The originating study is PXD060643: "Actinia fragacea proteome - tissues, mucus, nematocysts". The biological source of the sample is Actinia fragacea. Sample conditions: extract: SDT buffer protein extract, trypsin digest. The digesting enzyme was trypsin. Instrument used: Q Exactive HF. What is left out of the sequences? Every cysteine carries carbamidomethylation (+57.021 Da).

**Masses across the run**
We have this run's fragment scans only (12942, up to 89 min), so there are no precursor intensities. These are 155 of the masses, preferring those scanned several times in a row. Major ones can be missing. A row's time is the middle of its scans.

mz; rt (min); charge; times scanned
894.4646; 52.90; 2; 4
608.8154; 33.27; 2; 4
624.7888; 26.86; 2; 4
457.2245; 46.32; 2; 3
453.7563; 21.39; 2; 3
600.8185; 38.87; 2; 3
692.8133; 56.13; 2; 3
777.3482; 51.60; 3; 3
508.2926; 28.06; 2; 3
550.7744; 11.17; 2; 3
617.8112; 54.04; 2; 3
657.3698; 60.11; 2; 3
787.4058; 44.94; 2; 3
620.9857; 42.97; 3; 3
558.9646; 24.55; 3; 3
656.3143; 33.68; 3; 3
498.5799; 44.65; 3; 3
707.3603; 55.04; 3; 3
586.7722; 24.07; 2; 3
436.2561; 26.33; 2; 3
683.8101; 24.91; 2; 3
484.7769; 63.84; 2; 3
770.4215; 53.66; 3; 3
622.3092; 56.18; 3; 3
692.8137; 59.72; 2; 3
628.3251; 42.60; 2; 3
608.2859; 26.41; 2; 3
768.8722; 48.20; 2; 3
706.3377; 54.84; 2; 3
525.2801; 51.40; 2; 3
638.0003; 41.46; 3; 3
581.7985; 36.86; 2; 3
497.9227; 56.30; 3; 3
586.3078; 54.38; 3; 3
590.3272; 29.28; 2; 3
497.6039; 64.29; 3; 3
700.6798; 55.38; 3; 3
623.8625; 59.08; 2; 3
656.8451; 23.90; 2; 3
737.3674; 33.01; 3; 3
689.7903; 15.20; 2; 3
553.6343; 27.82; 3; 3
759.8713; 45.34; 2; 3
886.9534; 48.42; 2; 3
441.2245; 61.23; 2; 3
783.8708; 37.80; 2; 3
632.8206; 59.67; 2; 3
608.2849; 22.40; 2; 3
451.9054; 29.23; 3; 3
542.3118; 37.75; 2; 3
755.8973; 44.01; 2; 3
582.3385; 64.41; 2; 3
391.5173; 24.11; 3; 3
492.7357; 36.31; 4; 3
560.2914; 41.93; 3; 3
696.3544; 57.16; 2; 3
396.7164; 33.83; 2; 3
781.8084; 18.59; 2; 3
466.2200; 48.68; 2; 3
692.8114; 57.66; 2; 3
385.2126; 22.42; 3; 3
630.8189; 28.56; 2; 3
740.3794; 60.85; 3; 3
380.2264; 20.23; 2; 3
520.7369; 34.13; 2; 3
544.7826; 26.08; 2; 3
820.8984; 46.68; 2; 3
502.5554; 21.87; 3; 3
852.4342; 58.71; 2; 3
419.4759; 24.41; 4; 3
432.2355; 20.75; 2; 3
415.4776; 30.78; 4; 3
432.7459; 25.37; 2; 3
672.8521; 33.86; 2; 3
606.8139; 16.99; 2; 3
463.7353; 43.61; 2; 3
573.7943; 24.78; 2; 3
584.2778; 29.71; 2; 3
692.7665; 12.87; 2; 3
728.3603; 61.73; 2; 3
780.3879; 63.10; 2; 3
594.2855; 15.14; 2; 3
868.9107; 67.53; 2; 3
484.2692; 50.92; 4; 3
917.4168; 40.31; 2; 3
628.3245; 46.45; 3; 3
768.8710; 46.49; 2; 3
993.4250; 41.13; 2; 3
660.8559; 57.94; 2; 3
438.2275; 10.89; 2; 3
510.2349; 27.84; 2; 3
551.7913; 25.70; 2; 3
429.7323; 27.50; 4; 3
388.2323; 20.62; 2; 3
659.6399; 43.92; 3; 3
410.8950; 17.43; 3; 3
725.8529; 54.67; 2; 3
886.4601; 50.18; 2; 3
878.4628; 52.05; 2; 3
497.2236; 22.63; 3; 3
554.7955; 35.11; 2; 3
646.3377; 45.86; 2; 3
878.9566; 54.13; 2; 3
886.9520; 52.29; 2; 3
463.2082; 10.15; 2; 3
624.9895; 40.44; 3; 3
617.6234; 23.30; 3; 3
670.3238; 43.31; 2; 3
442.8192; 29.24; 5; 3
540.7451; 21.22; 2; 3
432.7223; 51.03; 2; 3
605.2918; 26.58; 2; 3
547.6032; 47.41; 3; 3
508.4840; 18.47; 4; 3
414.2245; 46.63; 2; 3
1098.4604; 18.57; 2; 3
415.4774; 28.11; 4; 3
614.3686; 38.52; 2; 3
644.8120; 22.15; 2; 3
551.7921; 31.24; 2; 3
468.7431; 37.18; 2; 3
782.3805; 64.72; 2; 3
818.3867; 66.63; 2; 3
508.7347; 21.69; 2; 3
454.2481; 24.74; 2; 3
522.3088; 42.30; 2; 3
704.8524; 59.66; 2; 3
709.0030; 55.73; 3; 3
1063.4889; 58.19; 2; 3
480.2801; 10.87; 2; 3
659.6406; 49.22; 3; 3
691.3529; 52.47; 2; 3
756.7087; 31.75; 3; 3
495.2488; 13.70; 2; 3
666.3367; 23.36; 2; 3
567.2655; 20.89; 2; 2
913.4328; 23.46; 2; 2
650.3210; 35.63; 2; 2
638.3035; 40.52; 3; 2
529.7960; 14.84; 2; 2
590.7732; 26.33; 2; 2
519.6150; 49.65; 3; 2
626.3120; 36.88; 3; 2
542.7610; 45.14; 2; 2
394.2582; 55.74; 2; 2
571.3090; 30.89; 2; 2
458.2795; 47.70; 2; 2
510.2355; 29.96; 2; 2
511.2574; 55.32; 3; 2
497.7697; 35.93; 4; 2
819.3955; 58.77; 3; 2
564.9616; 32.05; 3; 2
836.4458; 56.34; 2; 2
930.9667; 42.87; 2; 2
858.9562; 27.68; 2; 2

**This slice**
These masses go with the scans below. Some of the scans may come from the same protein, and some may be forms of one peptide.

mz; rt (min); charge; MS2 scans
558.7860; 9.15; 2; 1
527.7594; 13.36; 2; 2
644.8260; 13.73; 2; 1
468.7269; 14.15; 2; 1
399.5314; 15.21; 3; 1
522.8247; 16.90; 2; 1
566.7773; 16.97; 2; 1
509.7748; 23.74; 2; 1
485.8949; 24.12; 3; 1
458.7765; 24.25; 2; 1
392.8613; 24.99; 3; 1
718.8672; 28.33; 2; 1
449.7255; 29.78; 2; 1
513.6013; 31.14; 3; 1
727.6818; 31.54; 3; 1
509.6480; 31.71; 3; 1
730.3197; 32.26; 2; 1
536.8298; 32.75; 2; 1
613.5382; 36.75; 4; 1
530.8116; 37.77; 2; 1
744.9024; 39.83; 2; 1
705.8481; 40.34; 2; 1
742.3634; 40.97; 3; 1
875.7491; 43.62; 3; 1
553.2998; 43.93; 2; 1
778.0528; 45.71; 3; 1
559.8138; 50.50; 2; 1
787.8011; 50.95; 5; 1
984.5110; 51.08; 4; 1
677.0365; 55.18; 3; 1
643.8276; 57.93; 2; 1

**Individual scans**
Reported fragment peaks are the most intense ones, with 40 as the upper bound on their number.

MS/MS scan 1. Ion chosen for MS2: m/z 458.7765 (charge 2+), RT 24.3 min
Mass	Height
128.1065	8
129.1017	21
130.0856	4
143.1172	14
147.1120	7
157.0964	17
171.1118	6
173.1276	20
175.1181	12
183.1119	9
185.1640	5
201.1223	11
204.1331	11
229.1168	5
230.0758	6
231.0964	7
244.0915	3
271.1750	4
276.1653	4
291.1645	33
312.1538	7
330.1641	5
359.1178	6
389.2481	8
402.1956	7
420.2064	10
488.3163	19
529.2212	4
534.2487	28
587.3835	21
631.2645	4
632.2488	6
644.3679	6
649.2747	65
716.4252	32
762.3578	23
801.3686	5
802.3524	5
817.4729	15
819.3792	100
Proposed peptide: VTEVVITR
Confidence in the match: 99%
From: Band 4.1-like protein 1 (LOC116288924, A0A6P8HGD4, Actinia tenebrosa)
Peak labels: [(173.1276, "a2"), (175.1181, "y1"), (183.1119, "b2-H2O"), (201.1223, "b2"), (276.1653, "y2"), (312.1538, "b3-H2O"), (330.1641, "b3"), (389.2481, "y3"), (488.3163, "y4"), (587.3835, "y5"), (716.4252, "y6"), (817.4729, "y7")]

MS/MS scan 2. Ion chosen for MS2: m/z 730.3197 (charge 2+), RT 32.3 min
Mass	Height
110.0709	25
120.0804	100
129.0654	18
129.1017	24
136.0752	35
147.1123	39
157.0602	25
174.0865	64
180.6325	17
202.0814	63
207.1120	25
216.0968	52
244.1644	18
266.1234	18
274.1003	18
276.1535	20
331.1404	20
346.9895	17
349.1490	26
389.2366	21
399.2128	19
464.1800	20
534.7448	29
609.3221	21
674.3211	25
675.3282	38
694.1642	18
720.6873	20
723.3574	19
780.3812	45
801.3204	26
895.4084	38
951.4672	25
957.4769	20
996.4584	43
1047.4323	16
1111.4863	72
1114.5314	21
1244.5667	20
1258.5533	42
Proposed peptide: NSFDTDGNGYIEK
Confidence in the match: 99%
From: Calbindin-32-like isoform X1 (LOC116306424, A0A6P8J2P9, Actinia tenebrosa)
Peak labels: [(120.0804, "immonium F"), (129.1017, "y1-H2O"), (136.0752, "immonium Y"), (147.1123, "y1"), (174.0865, "a2"), (202.0814, "b2"), (274.1003, "int TDG"), (276.1535, "y2"), (331.1404, "b3-H2O"), (349.1490, "b3"), (389.2366, "y3"), (464.1800, "b4"), (609.3221, "y5"), (723.3574, "y6"), (780.3812, "y7"), (895.4084, "y8"), (996.4584, "y9"), (1111.4863, "y10"), (1258.5533, "y11")]

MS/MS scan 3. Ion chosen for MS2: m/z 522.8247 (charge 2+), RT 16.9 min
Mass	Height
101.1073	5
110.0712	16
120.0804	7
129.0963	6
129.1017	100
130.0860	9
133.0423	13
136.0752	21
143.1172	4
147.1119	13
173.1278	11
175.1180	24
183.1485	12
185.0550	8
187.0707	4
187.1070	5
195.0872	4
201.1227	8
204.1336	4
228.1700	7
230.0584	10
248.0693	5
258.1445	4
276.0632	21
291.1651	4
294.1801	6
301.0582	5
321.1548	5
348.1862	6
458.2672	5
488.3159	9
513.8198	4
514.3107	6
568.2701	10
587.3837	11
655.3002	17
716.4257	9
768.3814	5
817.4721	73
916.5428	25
Against scan 1, the neutral mass is about 128.10 Da heavier. The peaks in common include scan 1's y1, y4, y5, y6 and y7.
Proposed peptide: KVTEVVITR
Confidence in the match: 99%
From: Band 4.1-like protein 1 (LOC116288924, A0A6P8HGD4, Actinia tenebrosa)
Peak labels: [(101.1073, "a1"), (175.1180, "y1"), (228.1700, "b2"), (488.3159, "y4"), (513.8198, "precursor-H2O++"), (514.3107, "precursor-NH3++"), (587.3837, "y5"), (716.4257, "y6"), (817.4721, "y7"), (916.5428, "y8")]

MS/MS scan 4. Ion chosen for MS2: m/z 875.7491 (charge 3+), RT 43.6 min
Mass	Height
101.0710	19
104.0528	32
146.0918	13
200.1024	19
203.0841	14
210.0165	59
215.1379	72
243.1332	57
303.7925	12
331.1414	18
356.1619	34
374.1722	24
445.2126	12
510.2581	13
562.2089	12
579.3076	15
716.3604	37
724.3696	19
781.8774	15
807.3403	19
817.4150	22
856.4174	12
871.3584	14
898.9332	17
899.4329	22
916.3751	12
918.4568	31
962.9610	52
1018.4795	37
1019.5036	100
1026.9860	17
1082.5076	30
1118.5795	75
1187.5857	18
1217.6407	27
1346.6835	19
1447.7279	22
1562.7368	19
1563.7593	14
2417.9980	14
Proposed peptide: EIMAQQGASFDTEVVTTTHTTTTR
Confidence in the match: 90%
From: Band 4.1-like protein 1 (LOC116288924, A0A6P8HGD4, Actinia tenebrosa)
Peak labels: [(101.0710, "immonium Q"), (104.0528, "immonium M"), (200.1024, "int AQ"), (203.0841, "int MA"), (215.1379, "a2"), (243.1332, "b2"), (331.1414, "int MAQ"), (356.1619, "b3-H2O"), (374.1722, "b3"), (445.2126, "b4"), (510.2581, "y9++"), (579.3076, "y5"), (716.3604, "y6"), (724.3696, "y13++"), (781.8774, "y14++"), (817.4150, "y7"), (898.9332, "y16++"), (899.4329, "y16++ 13C"), (918.4568, "y8"), (962.9610, "y18++"), (1018.4795, "y19-NH3++"), (1019.5036, "y9"), (1026.9860, "y19++"), (1082.5076, "y20-NH3++"), (1118.5795, "y10"), (1217.6407, "y11"), (1346.6835, "y12"), (1447.7279, "y13"), (1562.7368, "y14")]

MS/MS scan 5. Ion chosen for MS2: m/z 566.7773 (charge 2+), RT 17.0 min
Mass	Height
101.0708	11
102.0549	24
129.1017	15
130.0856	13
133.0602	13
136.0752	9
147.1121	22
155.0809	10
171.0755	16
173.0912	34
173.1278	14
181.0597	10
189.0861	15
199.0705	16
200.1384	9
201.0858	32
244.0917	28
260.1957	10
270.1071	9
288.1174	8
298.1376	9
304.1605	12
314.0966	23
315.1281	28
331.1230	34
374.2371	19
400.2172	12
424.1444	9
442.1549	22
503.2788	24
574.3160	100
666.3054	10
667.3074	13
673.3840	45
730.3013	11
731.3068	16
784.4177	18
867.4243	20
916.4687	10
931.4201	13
Proposed peptide: ESDQVAENIK
Confidence in the match: 99%
From: Band 4.1-like protein 1 (LOC116288924, A0A6P8HGD4, Actinia tenebrosa)
Peak labels: [(101.0708, "immonium Q"), (102.0549, "a1"), (129.1017, "y1-H2O"), (130.0856, "y1-NH3"), (147.1121, "y1"), (173.0912, "int AE-CO"), (189.0861, "a2"), (199.0705, "b2-H2O"), (201.0858, "int AE"), (244.0917, "int DQ"), (260.1957, "y2"), (314.0966, "b3-H2O"), (315.1281, "int AEN"), (331.1230, "int SDQ"), (374.2371, "y3"), (442.1549, "b4-H2O"), (503.2788, "y4"), (574.3160, "y5"), (673.3840, "y6"), (784.4177, "y7-NH3"), (916.4687, "y8")]

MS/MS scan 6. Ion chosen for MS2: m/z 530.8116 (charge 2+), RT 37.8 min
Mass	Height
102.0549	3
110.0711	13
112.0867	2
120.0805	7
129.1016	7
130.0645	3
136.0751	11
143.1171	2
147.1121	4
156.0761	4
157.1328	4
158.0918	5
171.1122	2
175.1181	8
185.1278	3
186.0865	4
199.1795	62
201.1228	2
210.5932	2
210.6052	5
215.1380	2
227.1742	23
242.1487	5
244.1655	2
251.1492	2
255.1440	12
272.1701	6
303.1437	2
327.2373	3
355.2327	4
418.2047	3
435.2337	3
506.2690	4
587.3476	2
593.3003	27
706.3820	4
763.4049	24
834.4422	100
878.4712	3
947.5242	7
Proposed peptide: IIAGISAYPR
Confidence in the match: 99%
From: Serine hydroxymethyltransferase (LOC116294984, A0A6P8HQA2, Actinia tenebrosa)
Peak labels: [(112.0867, "immonium R-NH3"), (136.0751, "immonium Y"), (143.1171, "int GI-CO"), (157.1328, "int IA-CO"), (158.0918, "y1-NH3"), (171.1122, "int GI"), (175.1181, "y1"), (185.1278, "int IA"), (199.1795, "a2"), (201.1228, "int IS"), (227.1742, "b2"), (242.1487, "int IAG"), (255.1440, "y2-NH3"), (272.1701, "y2"), (327.2373, "a4"), (355.2327, "b4"), (418.2047, "y3-NH3"), (435.2337, "y3"), (506.2690, "y4"), (593.3003, "y5"), (706.3820, "y6"), (763.4049, "y7"), (834.4422, "y8"), (947.5242, "y9")]

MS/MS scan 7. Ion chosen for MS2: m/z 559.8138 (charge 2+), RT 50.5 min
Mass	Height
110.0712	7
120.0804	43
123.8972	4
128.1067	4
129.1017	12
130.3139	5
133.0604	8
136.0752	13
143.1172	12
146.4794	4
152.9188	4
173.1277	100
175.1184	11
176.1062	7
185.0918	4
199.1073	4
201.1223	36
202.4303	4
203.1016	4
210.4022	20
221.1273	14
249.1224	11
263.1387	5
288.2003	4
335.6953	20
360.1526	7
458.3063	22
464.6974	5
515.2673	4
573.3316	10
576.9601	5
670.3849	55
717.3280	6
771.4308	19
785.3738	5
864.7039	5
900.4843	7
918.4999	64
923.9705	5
Proposed peptide: SIFTPDAVIR
Confidence in the match: 99%
From: ADAM10 endopeptidase (LOC116291980, A0A6P8HQW9, Actinia tenebrosa)
Peak labels: [(120.0804, "immonium F"), (173.1277, "a2"), (175.1184, "y1"), (199.1073, "int TP"), (201.1223, "b2"), (221.1273, "int FT-CO"), (249.1224, "int FT"), (288.2003, "y2"), (335.6953, "y6++"), (458.3063, "y4"), (573.3316, "y5"), (670.3849, "y6"), (771.4308, "y7"), (900.4843, "y8-H2O"), (918.4999, "y8")]

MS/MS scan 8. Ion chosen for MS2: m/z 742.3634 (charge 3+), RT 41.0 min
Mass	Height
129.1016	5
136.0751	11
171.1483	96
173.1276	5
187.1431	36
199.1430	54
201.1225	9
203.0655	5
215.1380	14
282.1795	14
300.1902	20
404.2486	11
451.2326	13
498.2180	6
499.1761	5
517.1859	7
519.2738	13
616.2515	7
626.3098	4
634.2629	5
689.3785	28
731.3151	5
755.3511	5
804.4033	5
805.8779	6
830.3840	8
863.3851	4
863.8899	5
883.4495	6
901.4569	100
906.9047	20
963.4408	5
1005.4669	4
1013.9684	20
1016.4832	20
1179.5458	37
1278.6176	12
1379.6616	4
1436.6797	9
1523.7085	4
Proposed peptide: VVTLSDSSGTVYDPDGIDKEK
Confidence in the match: 99%
From: Glutamate dehydrogenase (LOC116301251, A0A6P8IH17, Actinia tenebrosa)
Peak labels: [(129.1016, "y1-H2O"), (136.0751, "immonium Y"), (171.1483, "a2"), (173.1276, "int VT-CO"), (187.1431, "int TL-CO"), (199.1430, "b2"), (201.1225, "int VT"), (203.0655, "int SD"), (215.1380, "int TL"), (282.1795, "b3-H2O"), (300.1902, "b3"), (404.2486, "y3"), (451.2326, "y8++"), (498.2180, "int PDGID"), (519.2738, "y4"), (626.3098, "int PDGIDK"), (689.3785, "y6"), (804.4033, "y7"), (805.8779, "y15++"), (863.3851, "y16++"), (863.8899, "y16++ 13C"), (883.4495, "y8-H2O"), (901.4569, "y8"), (906.9047, "y17++"), (963.4408, "y18++"), (1013.9684, "y19++"), (1016.4832, "y9"), (1179.5458, "y10"), (1278.6176, "y11"), (1379.6616, "y12"), (1436.6797, "y13"), (1523.7085, "y14")]

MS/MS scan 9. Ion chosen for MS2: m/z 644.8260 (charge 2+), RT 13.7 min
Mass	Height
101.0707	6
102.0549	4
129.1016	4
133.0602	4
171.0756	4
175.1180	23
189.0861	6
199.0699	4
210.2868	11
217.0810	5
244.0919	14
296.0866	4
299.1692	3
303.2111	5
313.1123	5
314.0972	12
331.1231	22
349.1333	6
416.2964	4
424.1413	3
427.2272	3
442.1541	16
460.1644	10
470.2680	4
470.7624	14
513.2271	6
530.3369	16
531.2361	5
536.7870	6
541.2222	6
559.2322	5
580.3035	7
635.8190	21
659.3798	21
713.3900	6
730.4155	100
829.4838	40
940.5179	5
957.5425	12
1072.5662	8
Compared with scan 5, this peptide measures about 156.10 Da heavier. Moved by the same mass: scan 5's y1 to 303.2111 (y2 here), y2 to 416.2964 (y3 here), y3 to 530.3369 (y4 here), y4 to 659.3798 (y5 here), y5 to 730.4155 (y6 here).
Proposed peptide: ESDQVAENIKR
Confidence in the match: 99%
From: Band 4.1-like protein 1 (LOC116288924, A0A6P8HGD4, Actinia tenebrosa)
Peak labels: [(101.0707, "immonium Q"), (102.0549, "a1"), (175.1180, "y1"), (189.0861, "a2"), (199.0699, "b2-H2O"), (217.0810, "b2"), (244.0919, "int DQ"), (299.1692, "int QVA"), (303.2111, "y2"), (313.1123, "int SDQ-H2O"), (314.0972, "b3-H2O"), (331.1231, "int SDQ"), (416.2964, "y3"), (442.1541, "b4-H2O"), (460.1644, "b4"), (470.2680, "y8-H2O++"), (470.7624, "y8-NH3++"), (530.3369, "y4"), (531.2361, "a5"), (536.7870, "y9++"), (541.2222, "b5-H2O"), (559.2322, "b5"), (580.3035, "y10++"), (635.8190, "precursor-H2O++"), (659.3798, "y5"), (713.3900, "y6-NH3"), (730.4155, "y6"), (829.4838, "y7"), (940.5179, "y8-NH3"), (957.5425, "y8"), (1072.5662, "y9")]

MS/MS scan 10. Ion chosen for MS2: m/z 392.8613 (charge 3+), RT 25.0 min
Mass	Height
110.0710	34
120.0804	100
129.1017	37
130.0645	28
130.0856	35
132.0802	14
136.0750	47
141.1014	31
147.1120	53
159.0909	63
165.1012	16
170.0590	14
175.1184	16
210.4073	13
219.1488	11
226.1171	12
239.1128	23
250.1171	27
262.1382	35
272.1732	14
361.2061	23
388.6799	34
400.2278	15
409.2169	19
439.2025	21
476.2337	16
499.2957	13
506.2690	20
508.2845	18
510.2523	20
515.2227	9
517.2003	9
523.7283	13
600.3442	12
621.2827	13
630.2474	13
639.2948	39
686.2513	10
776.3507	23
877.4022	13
Proposed peptide: IWTHYDVDK
Confidence in the match: 99%
From: Calbindin-32-like isoform X1 (LOC116306424, A0A6P8J2P9, Actinia tenebrosa)
Peak labels: [(110.0710, "immonium H"), (129.1017, "y1-H2O"), (130.0856, "y1-NH3"), (136.0750, "immonium Y"), (147.1120, "y1"), (159.0909, "immonium W"), (239.1128, "int TH"), (262.1382, "y2"), (272.1732, "a2"), (361.2061, "y3"), (388.6799, "y6++"), (439.2025, "y7++"), (476.2337, "y4"), (515.2227, "int HYDV"), (517.2003, "int THYD"), (523.7283, "y8-NH3++"), (621.2827, "y5-H2O"), (639.2948, "y5"), (776.3507, "y6"), (877.4022, "y7")]

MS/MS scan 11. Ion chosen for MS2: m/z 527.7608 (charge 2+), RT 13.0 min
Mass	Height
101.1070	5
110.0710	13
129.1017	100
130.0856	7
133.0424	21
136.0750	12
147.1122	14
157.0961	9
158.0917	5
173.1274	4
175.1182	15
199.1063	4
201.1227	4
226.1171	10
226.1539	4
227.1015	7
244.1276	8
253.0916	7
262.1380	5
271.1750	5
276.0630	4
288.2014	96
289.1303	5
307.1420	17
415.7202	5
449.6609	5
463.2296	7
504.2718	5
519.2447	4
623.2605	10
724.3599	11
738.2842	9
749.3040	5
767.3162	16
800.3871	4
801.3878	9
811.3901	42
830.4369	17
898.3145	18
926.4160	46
Proposed peptide: KDSGYTDIR
Confidence in the match: 99%
From: Aspartate aminotransferase (LOC116291719, A0A6P8HQA5, Actinia tenebrosa)
Peak labels: [(101.1070, "a1"), (136.0750, "immonium Y"), (158.0917, "y1-NH3"), (175.1182, "y1"), (226.1171, "b2-H2O"), (227.1015, "b2-NH3"), (244.1276, "b2"), (271.1750, "y2-NH3"), (288.2014, "y2"), (504.2718, "y4"), (519.2447, "precursor-NH3++"), (724.3599, "y6"), (749.3040, "b7-H2O"), (767.3162, "b7"), (811.3901, "y7"), (926.4160, "y8")]

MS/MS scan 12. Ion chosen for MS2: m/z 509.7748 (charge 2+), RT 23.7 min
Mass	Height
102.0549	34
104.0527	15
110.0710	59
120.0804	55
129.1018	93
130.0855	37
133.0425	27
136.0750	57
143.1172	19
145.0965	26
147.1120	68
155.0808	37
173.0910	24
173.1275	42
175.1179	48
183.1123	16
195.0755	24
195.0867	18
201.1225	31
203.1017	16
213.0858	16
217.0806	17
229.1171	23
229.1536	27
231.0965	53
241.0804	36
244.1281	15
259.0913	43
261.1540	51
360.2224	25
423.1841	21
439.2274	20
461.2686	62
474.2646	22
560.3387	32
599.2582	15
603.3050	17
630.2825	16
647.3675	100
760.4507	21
Proposed peptide: EEISVTVNK
Confidence in the match: 99%
From: Serine hydroxymethyltransferase (LOC116294984, A0A6P8HQA2, Actinia tenebrosa)
Peak labels: [(102.0549, "a1"), (129.1018, "y1-H2O"), (130.0855, "y1-NH3"), (147.1120, "y1"), (173.1275, "int IS-CO"), (183.1123, "int IS-H2O"), (201.1225, "int IS"), (231.0965, "a2"), (241.0804, "b2-H2O"), (244.1281, "y2-NH3"), (259.0913, "b2"), (261.1540, "y2"), (360.2224, "y3"), (461.2686, "y4"), (560.3387, "y5"), (647.3675, "y6"), (760.4507, "y7")]

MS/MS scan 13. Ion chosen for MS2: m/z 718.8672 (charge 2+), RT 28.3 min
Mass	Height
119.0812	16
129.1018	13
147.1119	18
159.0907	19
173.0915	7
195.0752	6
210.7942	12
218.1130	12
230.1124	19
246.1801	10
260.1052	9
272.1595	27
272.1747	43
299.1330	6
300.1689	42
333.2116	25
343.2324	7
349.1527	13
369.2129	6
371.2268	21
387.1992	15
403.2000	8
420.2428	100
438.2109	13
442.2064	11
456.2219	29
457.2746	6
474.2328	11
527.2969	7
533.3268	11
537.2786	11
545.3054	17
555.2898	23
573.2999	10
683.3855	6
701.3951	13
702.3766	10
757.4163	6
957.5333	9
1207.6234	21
Proposed peptide: TQSYTVNSVGGPVK
Confidence in the match: 90%
From: Band 4.1-like protein 1 (LOC116288924, A0A6P8HGD4, Actinia tenebrosa)
Peak labels: [(129.1018, "y1-H2O"), (147.1119, "y1"), (230.1124, "b2"), (246.1801, "y2"), (299.1330, "b3-H2O"), (343.2324, "y3"), (457.2746, "y5"), (757.4163, "y8"), (957.5333, "y10"), (1207.6234, "y12")]

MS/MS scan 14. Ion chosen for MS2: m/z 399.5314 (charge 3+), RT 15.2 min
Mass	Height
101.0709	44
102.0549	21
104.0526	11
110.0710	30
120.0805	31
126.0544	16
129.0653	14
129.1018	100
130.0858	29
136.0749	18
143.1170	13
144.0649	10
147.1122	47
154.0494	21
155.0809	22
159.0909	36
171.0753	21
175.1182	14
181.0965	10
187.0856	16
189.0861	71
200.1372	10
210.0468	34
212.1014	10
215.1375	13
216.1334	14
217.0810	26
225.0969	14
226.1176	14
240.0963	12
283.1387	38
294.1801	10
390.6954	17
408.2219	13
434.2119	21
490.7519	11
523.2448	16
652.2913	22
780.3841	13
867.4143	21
Proposed peptide: SELSKEDFNK
Confidence in the match: 98%
From: Calbindin-32-like isoform X1 (LOC116306424, A0A6P8J2P9, Actinia tenebrosa)
Peak labels: [(102.0549, "immonium E"), (120.0805, "immonium F"), (129.1018, "y1-H2O"), (130.0858, "y1-NH3"), (147.1122, "y1"), (189.0861, "a2"), (217.0810, "b2"), (390.6954, "y6++"), (408.2219, "y3"), (434.2119, "y7++"), (490.7519, "y8++"), (523.2448, "y4"), (652.2913, "y5"), (780.3841, "y6"), (867.4143, "y7")]

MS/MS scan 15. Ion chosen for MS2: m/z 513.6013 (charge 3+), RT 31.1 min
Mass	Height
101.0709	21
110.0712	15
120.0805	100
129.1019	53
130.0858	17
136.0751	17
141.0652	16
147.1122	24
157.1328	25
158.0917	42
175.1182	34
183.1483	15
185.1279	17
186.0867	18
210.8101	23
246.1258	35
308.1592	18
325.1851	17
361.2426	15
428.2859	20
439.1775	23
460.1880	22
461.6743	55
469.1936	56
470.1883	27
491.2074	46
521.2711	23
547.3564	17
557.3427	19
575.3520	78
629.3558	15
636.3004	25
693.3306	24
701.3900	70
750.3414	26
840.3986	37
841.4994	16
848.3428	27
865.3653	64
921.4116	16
Proposed peptide: KVVTFVDNDCTLK
Confidence in the match: 99%
From: UPF0577 protein KIAA1324-like (LOC116295656, A0A6P8HVN7, Actinia tenebrosa)
Peak labels: [(120.0805, "immonium F"), (129.1019, "y1-H2O"), (130.0858, "y1-NH3"), (147.1122, "y1"), (361.2426, "y3"), (428.2859, "b4"), (521.2711, "y4"), (547.3564, "a5"), (557.3427, "b5-H2O"), (575.3520, "b5"), (636.3004, "y5"), (750.3414, "y6"), (848.3428, "y7-NH3"), (865.3653, "y7")]

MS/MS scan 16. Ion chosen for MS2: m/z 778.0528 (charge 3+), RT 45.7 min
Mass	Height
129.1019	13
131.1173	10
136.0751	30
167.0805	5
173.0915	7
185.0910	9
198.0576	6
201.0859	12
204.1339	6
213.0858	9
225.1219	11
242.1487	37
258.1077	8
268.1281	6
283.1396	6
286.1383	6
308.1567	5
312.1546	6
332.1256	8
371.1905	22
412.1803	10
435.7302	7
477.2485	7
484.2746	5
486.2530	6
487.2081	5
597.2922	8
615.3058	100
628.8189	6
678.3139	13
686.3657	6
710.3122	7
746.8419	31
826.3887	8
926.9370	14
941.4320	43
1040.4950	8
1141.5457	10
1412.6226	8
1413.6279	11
Proposed peptide: LQEITTTTTTTTVYYPGQEGK
Confidence in the match: 90%
From: Band 4.1-like protein 1 (LOC116288924, A0A6P8HGD4, Actinia tenebrosa)
Peak labels: [(129.1019, "y1-H2O"), (136.0751, "immonium Y"), (204.1339, "y2"), (225.1219, "b2-NH3"), (242.1487, "b2"), (258.1077, "int QE"), (283.1396, "int PGQ"), (308.1567, "y6++"), (371.1905, "b3"), (412.1803, "int PGQE"), (484.2746, "b4"), (597.2922, "y6-H2O"), (615.3058, "y6"), (686.3657, "b6"), (941.4320, "y8"), (1040.4950, "y9"), (1141.5457, "y10")]

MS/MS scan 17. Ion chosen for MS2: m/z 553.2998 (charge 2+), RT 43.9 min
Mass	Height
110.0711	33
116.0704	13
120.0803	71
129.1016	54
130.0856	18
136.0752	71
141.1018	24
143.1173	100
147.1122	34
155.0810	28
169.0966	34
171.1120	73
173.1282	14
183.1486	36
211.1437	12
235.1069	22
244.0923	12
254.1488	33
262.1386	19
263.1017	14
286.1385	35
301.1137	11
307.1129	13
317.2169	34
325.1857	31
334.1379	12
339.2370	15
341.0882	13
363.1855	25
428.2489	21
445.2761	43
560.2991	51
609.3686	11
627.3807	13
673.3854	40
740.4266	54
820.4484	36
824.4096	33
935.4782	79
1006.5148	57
Proposed peptide: VADFIDQGLK
Confidence in the match: 99%
From: Serine hydroxymethyltransferase (LOC116294984, A0A6P8HQA2, Actinia tenebrosa)
Peak labels: [(120.0803, "immonium F"), (129.1016, "y1-H2O"), (130.0856, "y1-NH3"), (143.1173, "a2"), (147.1122, "y1"), (171.1120, "b2"), (235.1069, "int DF-CO"), (244.0923, "int DQ"), (263.1017, "int DF"), (286.1385, "b3"), (301.1137, "int DQG"), (317.2169, "y3"), (334.1379, "int ADF"), (428.2489, "y4-NH3"), (445.2761, "y4"), (560.2991, "y5"), (673.3854, "y6"), (820.4484, "y7"), (935.4782, "y8"), (1006.5148, "y9")]

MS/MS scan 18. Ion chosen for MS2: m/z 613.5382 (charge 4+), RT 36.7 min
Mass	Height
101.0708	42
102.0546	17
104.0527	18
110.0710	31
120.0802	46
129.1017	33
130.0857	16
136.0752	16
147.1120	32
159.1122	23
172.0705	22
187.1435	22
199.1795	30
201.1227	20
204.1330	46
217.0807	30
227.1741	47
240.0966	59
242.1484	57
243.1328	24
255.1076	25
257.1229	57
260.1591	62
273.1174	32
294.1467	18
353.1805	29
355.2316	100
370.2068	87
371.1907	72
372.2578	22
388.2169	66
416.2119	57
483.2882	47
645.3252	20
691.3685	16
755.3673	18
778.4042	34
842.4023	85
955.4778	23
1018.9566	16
Proposed peptide: VSEVTFAHELGHGFGSQHDPDGK
Confidence in the match: 60%
From: ADAM10 endopeptidase (LOC116291980, A0A6P8HQW9, Actinia tenebrosa), if the peptide is right
Peak labels: [(101.0708, "immonium Q"), (102.0546, "immonium E"), (110.0710, "immonium H"), (120.0802, "immonium F"), (129.1017, "y1-H2O"), (130.0857, "y1-NH3"), (147.1120, "y1"), (159.1122, "a2"), (204.1330, "y2"), (255.1076, "int GSQ-H2O"), (257.1229, "y5-H2O++"), (273.1174, "int GSQ"), (416.2119, "y4"), (645.3252, "b6-H2O"), (1018.9566, "y19++")]

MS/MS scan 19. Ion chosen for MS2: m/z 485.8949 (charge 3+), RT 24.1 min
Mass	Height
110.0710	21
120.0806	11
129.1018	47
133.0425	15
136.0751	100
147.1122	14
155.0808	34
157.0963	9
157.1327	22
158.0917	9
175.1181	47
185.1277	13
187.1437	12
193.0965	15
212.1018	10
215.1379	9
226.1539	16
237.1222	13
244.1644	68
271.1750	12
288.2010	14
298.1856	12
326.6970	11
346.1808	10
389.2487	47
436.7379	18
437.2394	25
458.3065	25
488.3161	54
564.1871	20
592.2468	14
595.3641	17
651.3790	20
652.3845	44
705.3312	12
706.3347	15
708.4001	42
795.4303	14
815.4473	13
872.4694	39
Proposed peptide: CKDCPSGYVTLR
Confidence in the match: 98%
From: UPF0577 protein KIAA1324-like (LOC116295656, A0A6P8HVN7, Actinia tenebrosa)
Peak labels: [(133.0425, "a1"), (136.0751, "immonium Y"), (158.0917, "y1-NH3"), (175.1181, "y1"), (187.1437, "int TL-CO"), (215.1379, "int TL"), (271.1750, "y2-NH3"), (288.2010, "y2"), (389.2487, "y3"), (488.3161, "y4"), (564.1871, "b4"), (651.3790, "y5"), (708.4001, "y6"), (795.4303, "y7")]

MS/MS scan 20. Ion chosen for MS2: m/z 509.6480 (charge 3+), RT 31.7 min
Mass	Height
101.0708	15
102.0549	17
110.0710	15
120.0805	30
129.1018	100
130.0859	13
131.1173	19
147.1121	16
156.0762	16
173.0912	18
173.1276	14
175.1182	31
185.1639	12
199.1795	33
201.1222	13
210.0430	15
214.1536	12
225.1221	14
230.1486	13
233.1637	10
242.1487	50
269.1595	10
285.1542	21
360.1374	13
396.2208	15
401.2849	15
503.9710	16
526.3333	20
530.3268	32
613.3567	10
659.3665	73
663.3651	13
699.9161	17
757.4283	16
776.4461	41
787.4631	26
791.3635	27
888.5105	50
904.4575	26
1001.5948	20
Proposed peptide: KGVQLITKEELIR
Confidence in the match: 99%
From: Band 4.1-like protein 1 (LOC116288924, A0A6P8HGD4, Actinia tenebrosa)
Peak labels: [(101.0708, "immonium Q"), (102.0549, "immonium E"), (175.1182, "y1"), (285.1542, "int GVQ"), (396.2208, "b4-NH3"), (401.2849, "y3"), (503.9710, "precursor-NH3+++"), (526.3333, "b5"), (530.3268, "y4"), (613.3567, "y10-NH3++"), (659.3665, "y5"), (699.9161, "y12++"), (787.4631, "y6"), (888.5105, "y7"), (1001.5948, "y8")]

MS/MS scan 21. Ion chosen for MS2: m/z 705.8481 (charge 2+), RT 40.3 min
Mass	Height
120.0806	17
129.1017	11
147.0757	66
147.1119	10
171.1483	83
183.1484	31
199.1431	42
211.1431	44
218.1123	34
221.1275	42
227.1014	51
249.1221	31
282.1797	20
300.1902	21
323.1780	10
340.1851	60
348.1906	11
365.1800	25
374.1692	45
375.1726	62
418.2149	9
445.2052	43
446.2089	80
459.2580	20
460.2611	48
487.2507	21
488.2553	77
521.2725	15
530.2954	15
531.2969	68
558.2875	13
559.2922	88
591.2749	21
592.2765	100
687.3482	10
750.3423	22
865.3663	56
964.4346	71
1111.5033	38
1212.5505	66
Compared with scan 15, this peptide measures about 128.10 Da lighter. Shared peaks include scan 15's y1, y4, y6 and y7. Shifted by that mass: scan 15's b4 to 300.1902 (b3 here).
Proposed peptide: VVTFVDNDCTLK
Confidence in the match: 99%
From: UPF0577 protein KIAA1324-like (LOC116295656, A0A6P8HVN7, Actinia tenebrosa)
Peak labels: [(120.0806, "immonium F"), (129.1017, "y1-H2O"), (147.1119, "y1"), (171.1483, "a2"), (199.1431, "b2"), (282.1797, "b3-H2O"), (300.1902, "b3"), (348.1906, "int VTF"), (521.2725, "y4"), (750.3423, "y6"), (865.3663, "y7"), (964.4346, "y8"), (1111.5033, "y9"), (1212.5505, "y10")]

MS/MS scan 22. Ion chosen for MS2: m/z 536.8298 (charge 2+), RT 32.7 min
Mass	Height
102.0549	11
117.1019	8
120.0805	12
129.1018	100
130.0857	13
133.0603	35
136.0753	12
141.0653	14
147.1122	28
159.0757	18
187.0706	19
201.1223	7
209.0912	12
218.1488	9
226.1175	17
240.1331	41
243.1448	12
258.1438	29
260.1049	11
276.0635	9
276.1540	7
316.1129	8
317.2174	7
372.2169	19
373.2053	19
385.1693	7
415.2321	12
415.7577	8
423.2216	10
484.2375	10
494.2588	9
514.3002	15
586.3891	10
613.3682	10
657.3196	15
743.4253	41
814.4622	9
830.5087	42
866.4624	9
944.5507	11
Proposed peptide: KNPFGLVVAK
Confidence in the match: 99%
From: Lysosomal alpha-glucosidase-like (LOC116308764, A0A6P8J4W8, Actinia tenebrosa)
Peak labels: [(120.0805, "immonium F"), (129.1018, "y1-H2O"), (130.0857, "y1-NH3"), (147.1122, "y1"), (201.1223, "y2-NH3"), (218.1488, "y2"), (226.1175, "b2-NH3"), (243.1448, "b2"), (317.2174, "y3"), (415.2321, "int PFGL"), (415.7577, "y8++"), (514.3002, "int PFGLV"), (586.3891, "y6"), (613.3682, "int PFGLVV"), (830.5087, "y8"), (944.5507, "y9")]

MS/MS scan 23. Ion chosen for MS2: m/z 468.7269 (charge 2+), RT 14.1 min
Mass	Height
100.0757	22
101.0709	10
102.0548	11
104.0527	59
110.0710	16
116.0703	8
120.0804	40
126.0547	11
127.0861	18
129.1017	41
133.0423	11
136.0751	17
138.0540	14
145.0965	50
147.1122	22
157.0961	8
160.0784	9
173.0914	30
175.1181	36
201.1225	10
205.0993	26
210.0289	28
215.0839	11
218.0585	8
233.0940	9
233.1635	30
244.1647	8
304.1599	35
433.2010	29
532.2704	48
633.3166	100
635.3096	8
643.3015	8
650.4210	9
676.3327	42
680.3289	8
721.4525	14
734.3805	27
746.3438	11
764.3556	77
Proposed peptide: ATMTVEER
Confidence in the match: 99%
From: Band 4.1-like protein 1 (LOC116288924, A0A6P8HGD4, Actinia tenebrosa)
Peak labels: [(102.0548, "immonium E"), (104.0527, "immonium M"), (145.0965, "a2"), (173.0914, "b2"), (175.1181, "y1"), (201.1225, "int TV"), (205.0993, "int TM-CO"), (215.0839, "int TM-H2O"), (233.0940, "int TM"), (304.1599, "y2"), (433.2010, "y3"), (532.2704, "y4"), (633.3166, "y5"), (746.3438, "y6-H2O"), (764.3556, "y6")]

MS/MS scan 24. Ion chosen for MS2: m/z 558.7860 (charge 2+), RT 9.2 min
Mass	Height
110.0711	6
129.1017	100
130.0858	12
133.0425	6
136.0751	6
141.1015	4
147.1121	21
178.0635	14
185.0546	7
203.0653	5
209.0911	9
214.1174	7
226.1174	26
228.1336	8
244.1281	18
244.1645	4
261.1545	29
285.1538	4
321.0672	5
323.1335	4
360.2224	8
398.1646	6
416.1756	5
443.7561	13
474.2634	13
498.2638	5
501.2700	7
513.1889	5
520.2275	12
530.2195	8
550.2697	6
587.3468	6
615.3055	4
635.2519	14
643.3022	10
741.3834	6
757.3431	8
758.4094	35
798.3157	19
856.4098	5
Proposed peptide: DDKGNINVNK
Confidence in the match: 99%
From: Glutamate dehydrogenase (LOC116301251, A0A6P8IH17, Actinia tenebrosa)
Peak labels: [(129.1017, "y1-H2O"), (130.0858, "y1-NH3"), (147.1121, "y1"), (203.0653, "a2"), (214.1174, "int NV"), (228.1336, "int NI"), (244.1281, "y2-NH3"), (261.1545, "y2"), (285.1538, "int GNI"), (360.2224, "y3"), (398.1646, "b4-H2O"), (416.1756, "b4"), (443.7561, "y8++"), (474.2634, "y4"), (501.2700, "y9++"), (513.1889, "b5-NH3"), (530.2195, "b5"), (550.2697, "precursor-NH3++"), (587.3468, "y5"), (615.3055, "a6"), (643.3022, "b6"), (741.3834, "y7-NH3"), (757.3431, "b7"), (758.4094, "y7"), (856.4098, "b8")]

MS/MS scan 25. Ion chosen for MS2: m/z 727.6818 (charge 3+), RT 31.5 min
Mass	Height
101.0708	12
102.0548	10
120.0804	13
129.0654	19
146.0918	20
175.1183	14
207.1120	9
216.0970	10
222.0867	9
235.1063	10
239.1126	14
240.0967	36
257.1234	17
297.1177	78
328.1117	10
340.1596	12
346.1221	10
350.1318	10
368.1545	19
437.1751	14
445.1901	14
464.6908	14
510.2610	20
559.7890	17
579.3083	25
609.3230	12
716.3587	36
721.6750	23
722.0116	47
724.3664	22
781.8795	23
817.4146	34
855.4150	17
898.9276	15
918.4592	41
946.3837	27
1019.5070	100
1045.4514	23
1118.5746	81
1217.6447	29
Relative to scan 4, this peptide measures about 444.20 Da lighter. The peaks in common include scan 4's y8, y9, y9++, y10, y11, y13++, y14++ and y16++.
Proposed peptide: QQGASFDTEVVTTTHTTTTR
Confidence in the match: 90%
From: Band 4.1-like protein 1 (LOC116288924, A0A6P8HGD4, Actinia tenebrosa)
Peak labels: [(101.0708, "a1"), (102.0548, "immonium E"), (120.0804, "immonium F"), (129.0654, "int GA"), (175.1183, "y1"), (207.1120, "int SF-CO"), (216.0970, "int GAS"), (235.1063, "int SF"), (239.1126, "b2-H2O"), (240.0967, "b2-NH3"), (257.1234, "b2"), (297.1177, "b3-NH3"), (328.1117, "int DTE-H2O"), (340.1596, "int TTH"), (346.1221, "int DTE"), (350.1318, "int SFD"), (368.1545, "b4-NH3"), (445.1901, "int DTEV"), (510.2610, "y9++"), (559.7890, "y10++"), (579.3083, "y5"), (609.3230, "y11++"), (716.3587, "y6"), (721.6750, "precursor-H2O+++"), (722.0116, "precursor-NH3+++"), (724.3664, "y13++"), (781.8795, "y14++"), (817.4146, "y7"), (855.4150, "y15++"), (898.9276, "y16++"), (918.4592, "y8"), (946.3837, "b9-H2O"), (1019.5070, "y9"), (1045.4514, "b10-H2O"), (1118.5746, "y10"), (1217.6447, "y11")]

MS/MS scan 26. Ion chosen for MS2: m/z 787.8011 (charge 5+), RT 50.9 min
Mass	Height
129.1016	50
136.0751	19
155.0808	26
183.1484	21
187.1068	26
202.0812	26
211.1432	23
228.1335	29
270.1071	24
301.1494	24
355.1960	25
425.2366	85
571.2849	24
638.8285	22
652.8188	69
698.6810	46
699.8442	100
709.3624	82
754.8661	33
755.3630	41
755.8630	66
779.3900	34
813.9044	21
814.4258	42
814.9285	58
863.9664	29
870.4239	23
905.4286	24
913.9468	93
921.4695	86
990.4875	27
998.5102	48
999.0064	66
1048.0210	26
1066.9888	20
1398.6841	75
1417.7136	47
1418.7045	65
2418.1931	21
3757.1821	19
Proposed peptide: KLQTQYNQHYIPIVDPGISNVQPSGSYKPYSDGLK
Confidence in the match: 90%
From: Lysosomal alpha-glucosidase-like (LOC116308764, A0A6P8J4W8, Actinia tenebrosa)
Peak labels: [(129.1016, "y1-H2O"), (136.0751, "immonium Y"), (155.0808, "int PG"), (183.1484, "int IP-CO"), (202.0812, "int SN"), (211.1432, "int IP"), (228.1335, "int VQ"), (270.1071, "int DPG"), (301.1494, "int SNV"), (355.1960, "int PGIS"), (425.2366, "int PIVD"), (571.2849, "b9++"), (652.8188, "b10++"), (698.6810, "y20+++"), (699.8442, "y13++"), (709.3624, "b11++"), (754.8661, "y14-H2O++"), (755.3630, "y14-NH3++"), (755.8630, "y14-NH3++ 13C"), (779.3900, "y7"), (814.4258, "b13++"), (814.9285, "b13++ 13C"), (863.9664, "b14++"), (870.4239, "y16++"), (905.4286, "y17-NH3++"), (913.9468, "y17++"), (921.4695, "b15++"), (990.4875, "y19-NH3++"), (998.5102, "b17++"), (999.0064, "y19++"), (1398.6841, "y13"), (1417.7136, "b11")]

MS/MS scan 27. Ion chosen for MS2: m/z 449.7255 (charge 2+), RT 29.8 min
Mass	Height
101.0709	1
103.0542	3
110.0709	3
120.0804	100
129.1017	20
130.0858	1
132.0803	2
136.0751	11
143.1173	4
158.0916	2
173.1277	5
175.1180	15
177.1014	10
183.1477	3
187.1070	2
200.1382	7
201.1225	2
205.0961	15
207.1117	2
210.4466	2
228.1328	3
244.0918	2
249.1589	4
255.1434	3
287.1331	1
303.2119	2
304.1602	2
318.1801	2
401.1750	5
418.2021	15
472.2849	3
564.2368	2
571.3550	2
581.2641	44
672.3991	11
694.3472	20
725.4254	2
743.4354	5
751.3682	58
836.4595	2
Proposed peptide: FGLYNER
Confidence in the match: 99%
From: Aspartate aminotransferase (LOC116291719, A0A6P8HQA5, Actinia tenebrosa)
Peak labels: [(120.0804, "immonium F"), (136.0751, "immonium Y"), (158.0916, "y1-NH3"), (175.1180, "y1"), (177.1014, "a2"), (205.0961, "b2"), (244.0918, "int NE"), (287.1331, "y2-NH3"), (304.1602, "y2"), (318.1801, "b3"), (401.1750, "y3-NH3"), (418.2021, "y3"), (564.2368, "y4-NH3"), (581.2641, "y4"), (694.3472, "y5"), (751.3682, "y6")]

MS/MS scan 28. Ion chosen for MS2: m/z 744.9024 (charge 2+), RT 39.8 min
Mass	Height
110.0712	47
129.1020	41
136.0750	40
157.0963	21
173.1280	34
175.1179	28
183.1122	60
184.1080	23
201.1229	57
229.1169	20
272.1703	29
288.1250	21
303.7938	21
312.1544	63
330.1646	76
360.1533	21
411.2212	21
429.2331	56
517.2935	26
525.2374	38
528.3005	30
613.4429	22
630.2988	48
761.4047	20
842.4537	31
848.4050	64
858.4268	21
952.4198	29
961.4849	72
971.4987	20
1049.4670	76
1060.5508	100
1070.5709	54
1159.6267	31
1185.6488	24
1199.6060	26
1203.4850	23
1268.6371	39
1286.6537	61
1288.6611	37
Relative to scan 1, the neutral mass is about 572.25 Da heavier. Recurring here: scan 1's b2 and b3. Moved by the same mass: scan 1's y2 to 848.4050 (y8 here), y3 to 961.4849 (y9 here), y4 to 1060.5508 (y10 here), y5 to 1159.6267 (y11 here), y6 to 1288.6611 (y12 here).
Proposed peptide: VTEVVITRGDESIA
Confidence in the match: 99%
From: Band 4.1-like protein 1 (LOC116288924, A0A6P8HGD4, Actinia tenebrosa)
Peak labels: [(173.1280, "a2"), (183.1122, "b2-H2O"), (201.1229, "b2"), (229.1169, "int EV"), (312.1544, "b3-H2O"), (330.1646, "b3"), (411.2212, "b4-H2O"), (429.2331, "b4"), (528.3005, "b5"), (848.4050, "y8"), (961.4849, "y9"), (1060.5508, "y10"), (1070.5709, "b10"), (1159.6267, "y11"), (1199.6060, "b11"), (1268.6371, "b12-H2O"), (1286.6537, "b12"), (1288.6611, "y12")]

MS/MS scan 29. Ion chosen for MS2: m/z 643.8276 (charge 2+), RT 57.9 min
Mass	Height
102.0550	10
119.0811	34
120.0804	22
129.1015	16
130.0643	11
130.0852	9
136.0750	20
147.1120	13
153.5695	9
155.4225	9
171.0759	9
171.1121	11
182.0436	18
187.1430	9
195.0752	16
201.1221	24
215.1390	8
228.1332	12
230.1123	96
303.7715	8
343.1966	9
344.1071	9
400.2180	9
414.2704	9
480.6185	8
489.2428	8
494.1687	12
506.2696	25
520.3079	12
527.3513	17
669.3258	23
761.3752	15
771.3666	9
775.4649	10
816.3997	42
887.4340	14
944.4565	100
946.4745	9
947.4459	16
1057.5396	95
Proposed peptide: TQLGAFYPFSR
Confidence in the match: 99%
From: Lysosomal alpha-glucosidase-like (LOC116308764, A0A6P8J4W8, Actinia tenebrosa)
Peak labels: [(120.0804, "immonium F"), (136.0750, "immonium Y"), (171.1121, "int LG"), (230.1123, "b2"), (343.1966, "b3"), (400.2180, "b4"), (489.2428, "y4-NH3"), (506.2696, "y4"), (669.3258, "y5"), (816.3997, "y6"), (887.4340, "y7"), (944.4565, "y8"), (1057.5396, "y9")]

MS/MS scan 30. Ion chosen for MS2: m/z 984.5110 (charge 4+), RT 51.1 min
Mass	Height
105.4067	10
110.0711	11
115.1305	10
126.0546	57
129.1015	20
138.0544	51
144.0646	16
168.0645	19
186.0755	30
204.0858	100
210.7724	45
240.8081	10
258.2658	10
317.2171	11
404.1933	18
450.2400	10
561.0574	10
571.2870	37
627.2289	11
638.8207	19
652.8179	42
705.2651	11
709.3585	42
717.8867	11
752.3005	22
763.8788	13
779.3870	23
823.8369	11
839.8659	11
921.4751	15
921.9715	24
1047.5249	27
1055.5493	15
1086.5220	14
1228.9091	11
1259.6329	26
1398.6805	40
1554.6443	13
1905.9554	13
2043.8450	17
Same neutral mass as scan 26, at another charge and at about the same time. Shared peaks include that scan's b9++, b10++, b11++, b15++, y7 and y13.
Proposed peptide: KLQTQYNQHYIPIVDPGISNVQPSGSYKPYSDGLK
Confidence in the match: 60%
From: Lysosomal alpha-glucosidase-like (LOC116308764, A0A6P8J4W8, Actinia tenebrosa), if the peptide is right
Peak labels: [(110.0711, "immonium H"), (129.1015, "y1-H2O"), (317.2171, "y3"), (571.2870, "b9++"), (652.8179, "b10++"), (709.3585, "b11++"), (763.8788, "y14++"), (779.3870, "y7"), (921.4751, "b15++"), (921.9715, "b15++ 13C"), (1047.5249, "y20++"), (1259.6329, "y24++"), (1398.6805, "y13")]

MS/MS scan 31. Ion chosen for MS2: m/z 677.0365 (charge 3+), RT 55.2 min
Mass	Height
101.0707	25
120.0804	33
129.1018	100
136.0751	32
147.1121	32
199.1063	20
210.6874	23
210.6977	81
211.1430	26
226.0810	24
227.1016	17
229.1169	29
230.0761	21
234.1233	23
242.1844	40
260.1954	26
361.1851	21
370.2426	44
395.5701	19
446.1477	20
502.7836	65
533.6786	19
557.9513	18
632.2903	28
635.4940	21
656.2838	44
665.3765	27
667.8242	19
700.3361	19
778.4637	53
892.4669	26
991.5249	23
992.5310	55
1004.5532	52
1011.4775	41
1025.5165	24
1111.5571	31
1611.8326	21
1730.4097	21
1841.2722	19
Proposed peptide: LKQPLSENDPELYEILK
Confidence in the match: 90%
From: Serine hydroxymethyltransferase (LOC116294984, A0A6P8HQA2, Actinia tenebrosa)
Peak labels: [(101.0707, "immonium Q"), (129.1018, "y1-H2O"), (136.0751, "immonium Y"), (147.1121, "y1"), (242.1844, "b2"), (260.1954, "y2"), (370.2426, "b3"), (446.1477, "int SEND"), (502.7836, "y8++"), (632.2903, "int PELYE"), (656.2838, "int PLSEND"), (665.3765, "y5"), (778.4637, "y6"), (1004.5532, "y8"), (1025.5165, "b9")]

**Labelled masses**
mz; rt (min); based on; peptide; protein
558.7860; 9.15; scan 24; DDKGNINVNK; Glutamate dehydrogenase (A0A6P8IH17)
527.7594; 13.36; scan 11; KDSGYTDIR; Aspartate aminotransferase (A0A6P8HQA5)
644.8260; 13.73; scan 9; ESDQVAENIKR; Band 4.1-like protein 1 (A0A6P8HGD4)
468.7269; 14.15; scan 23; ATMTVEER; Band 4.1-like protein 1 (A0A6P8HGD4)
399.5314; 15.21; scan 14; SELSKEDFNK; Calbindin-32-like isoform X1 (A0A6P8J2P9)
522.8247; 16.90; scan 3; KVTEVVITR; Band 4.1-like protein 1 (A0A6P8HGD4)
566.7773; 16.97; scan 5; ESDQVAENIK; Band 4.1-like protein 1 (A0A6P8HGD4)
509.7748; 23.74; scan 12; EEISVTVNK; Serine hydroxymethyltransferase (A0A6P8HQA2)
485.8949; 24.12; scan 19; CKDCPSGYVTLR; UPF0577 protein KIAA1324-like (A0A6P8HVN7)
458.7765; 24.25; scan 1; VTEVVITR; Band 4.1-like protein 1 (A0A6P8HGD4)
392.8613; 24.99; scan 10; IWTHYDVDK; Calbindin-32-like isoform X1 (A0A6P8J2P9)
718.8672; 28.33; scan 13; TQSYTVNSVGGPVK; Band 4.1-like protein 1 (A0A6P8HGD4)
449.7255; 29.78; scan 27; FGLYNER; Aspartate aminotransferase (A0A6P8HQA5)
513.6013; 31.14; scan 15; KVVTFVDNDCTLK; UPF0577 protein KIAA1324-like (A0A6P8HVN7)
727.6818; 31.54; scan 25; QQGASFDTEVVTTTHTTTTR; Band 4.1-like protein 1 (A0A6P8HGD4)
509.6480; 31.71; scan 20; KGVQLITKEELIR; Band 4.1-like protein 1 (A0A6P8HGD4)
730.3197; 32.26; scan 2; NSFDTDGNGYIEK; Calbindin-32-like isoform X1 (A0A6P8J2P9)
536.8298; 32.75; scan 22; KNPFGLVVAK; Lysosomal alpha-glucosidase-like (A0A6P8J4W8)
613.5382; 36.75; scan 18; VSEVTFAHELGHGFGSQHDPDGK (uncertain); ADAM10 endopeptidase (A0A6P8HQW9), if the peptide is right
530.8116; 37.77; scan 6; IIAGISAYPR; Serine hydroxymethyltransferase (A0A6P8HQA2)
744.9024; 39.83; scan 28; VTEVVITRGDESIA; Band 4.1-like protein 1 (A0A6P8HGD4)
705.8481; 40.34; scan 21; VVTFVDNDCTLK; UPF0577 protein KIAA1324-like (A0A6P8HVN7)
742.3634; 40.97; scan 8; VVTLSDSSGTVYDPDGIDKEK; Glutamate dehydrogenase (A0A6P8IH17)
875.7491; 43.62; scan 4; EIMAQQGASFDTEVVTTTHTTTTR; Band 4.1-like protein 1 (A0A6P8HGD4)
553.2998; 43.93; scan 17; VADFIDQGLK; Serine hydroxymethyltransferase (A0A6P8HQA2)
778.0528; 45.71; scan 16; LQEITTTTTTTTVYYPGQEGK; Band 4.1-like protein 1 (A0A6P8HGD4)
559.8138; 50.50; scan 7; SIFTPDAVIR; ADAM10 endopeptidase (A0A6P8HQW9)
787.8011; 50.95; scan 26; KLQTQYNQHYIPIVDPGISNVQPSGSYKPYSDGLK; Lysosomal alpha-glucosidase-like (A0A6P8J4W8)
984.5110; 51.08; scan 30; KLQTQYNQHYIPIVDPGISNVQPSGSYKPYSDGLK (uncertain); Lysosomal alpha-glucosidase-like (A0A6P8J4W8), if the peptide is right
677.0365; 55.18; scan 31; LKQPLSENDPELYEILK; Serine hydroxymethyltransferase (A0A6P8HQA2)
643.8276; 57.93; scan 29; TQLGAFYPFSR; Lysosomal alpha-glucosidase-like (A0A6P8J4W8)

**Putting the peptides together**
- Scans 1, 3, 4, 5, 9, 13, 16, 20, 23, 25 and 28: 11 peptides of Band 4.1-like protein 1 (LOC116288924, A0A6P8HGD4, Actinia tenebrosa). These scans cover residues 414-421, 432-452, 634-646, 674-684, 724-737, 853-876 and 924-938 of its 938 residues.
- Scans 2, 10 and 14: 3 peptides of Calbindin-32-like isoform X1 (LOC116306424, A0A6P8J2P9, Actinia tenebrosa). These scans cover residues 21-33, 110-118 and 189-198 of its 269 residues.
- Scans 6, 12, 17 and 31: 4 peptides of Serine hydroxymethyltransferase (LOC116294984, A0A6P8HQA2, Actinia tenebrosa). These scans cover residues 15-31, 191-200, 370-378 and 413-422 of its 473 residues.
- Scans 8 and 24: 2 peptides of Glutamate dehydrogenase (LOC116301251, A0A6P8IH17, Actinia tenebrosa). These scans cover residues 110-119 and 299-319 of its 490 residues.
- Scans 11 and 27: 2 peptides of Aspartate aminotransferase (LOC116291719, A0A6P8HQA5, Actinia tenebrosa). These scans cover residues 149-157 and 261-267 of its 413 residues.
- Scans 15, 19 and 21: 3 peptides of UPF0577 protein KIAA1324-like (LOC116295656, A0A6P8HVN7, Actinia tenebrosa). These scans cover residues 44-56 and 406-417 of its 994 residues.
- Scans 22, 26 and 29: 3 peptides of Lysosomal alpha-glucosidase-like (LOC116308764, A0A6P8J4W8, Actinia tenebrosa). These scans cover residues 390-424, 623-633 and 786-795 of its 905 residues. Scan 30 may belong here too.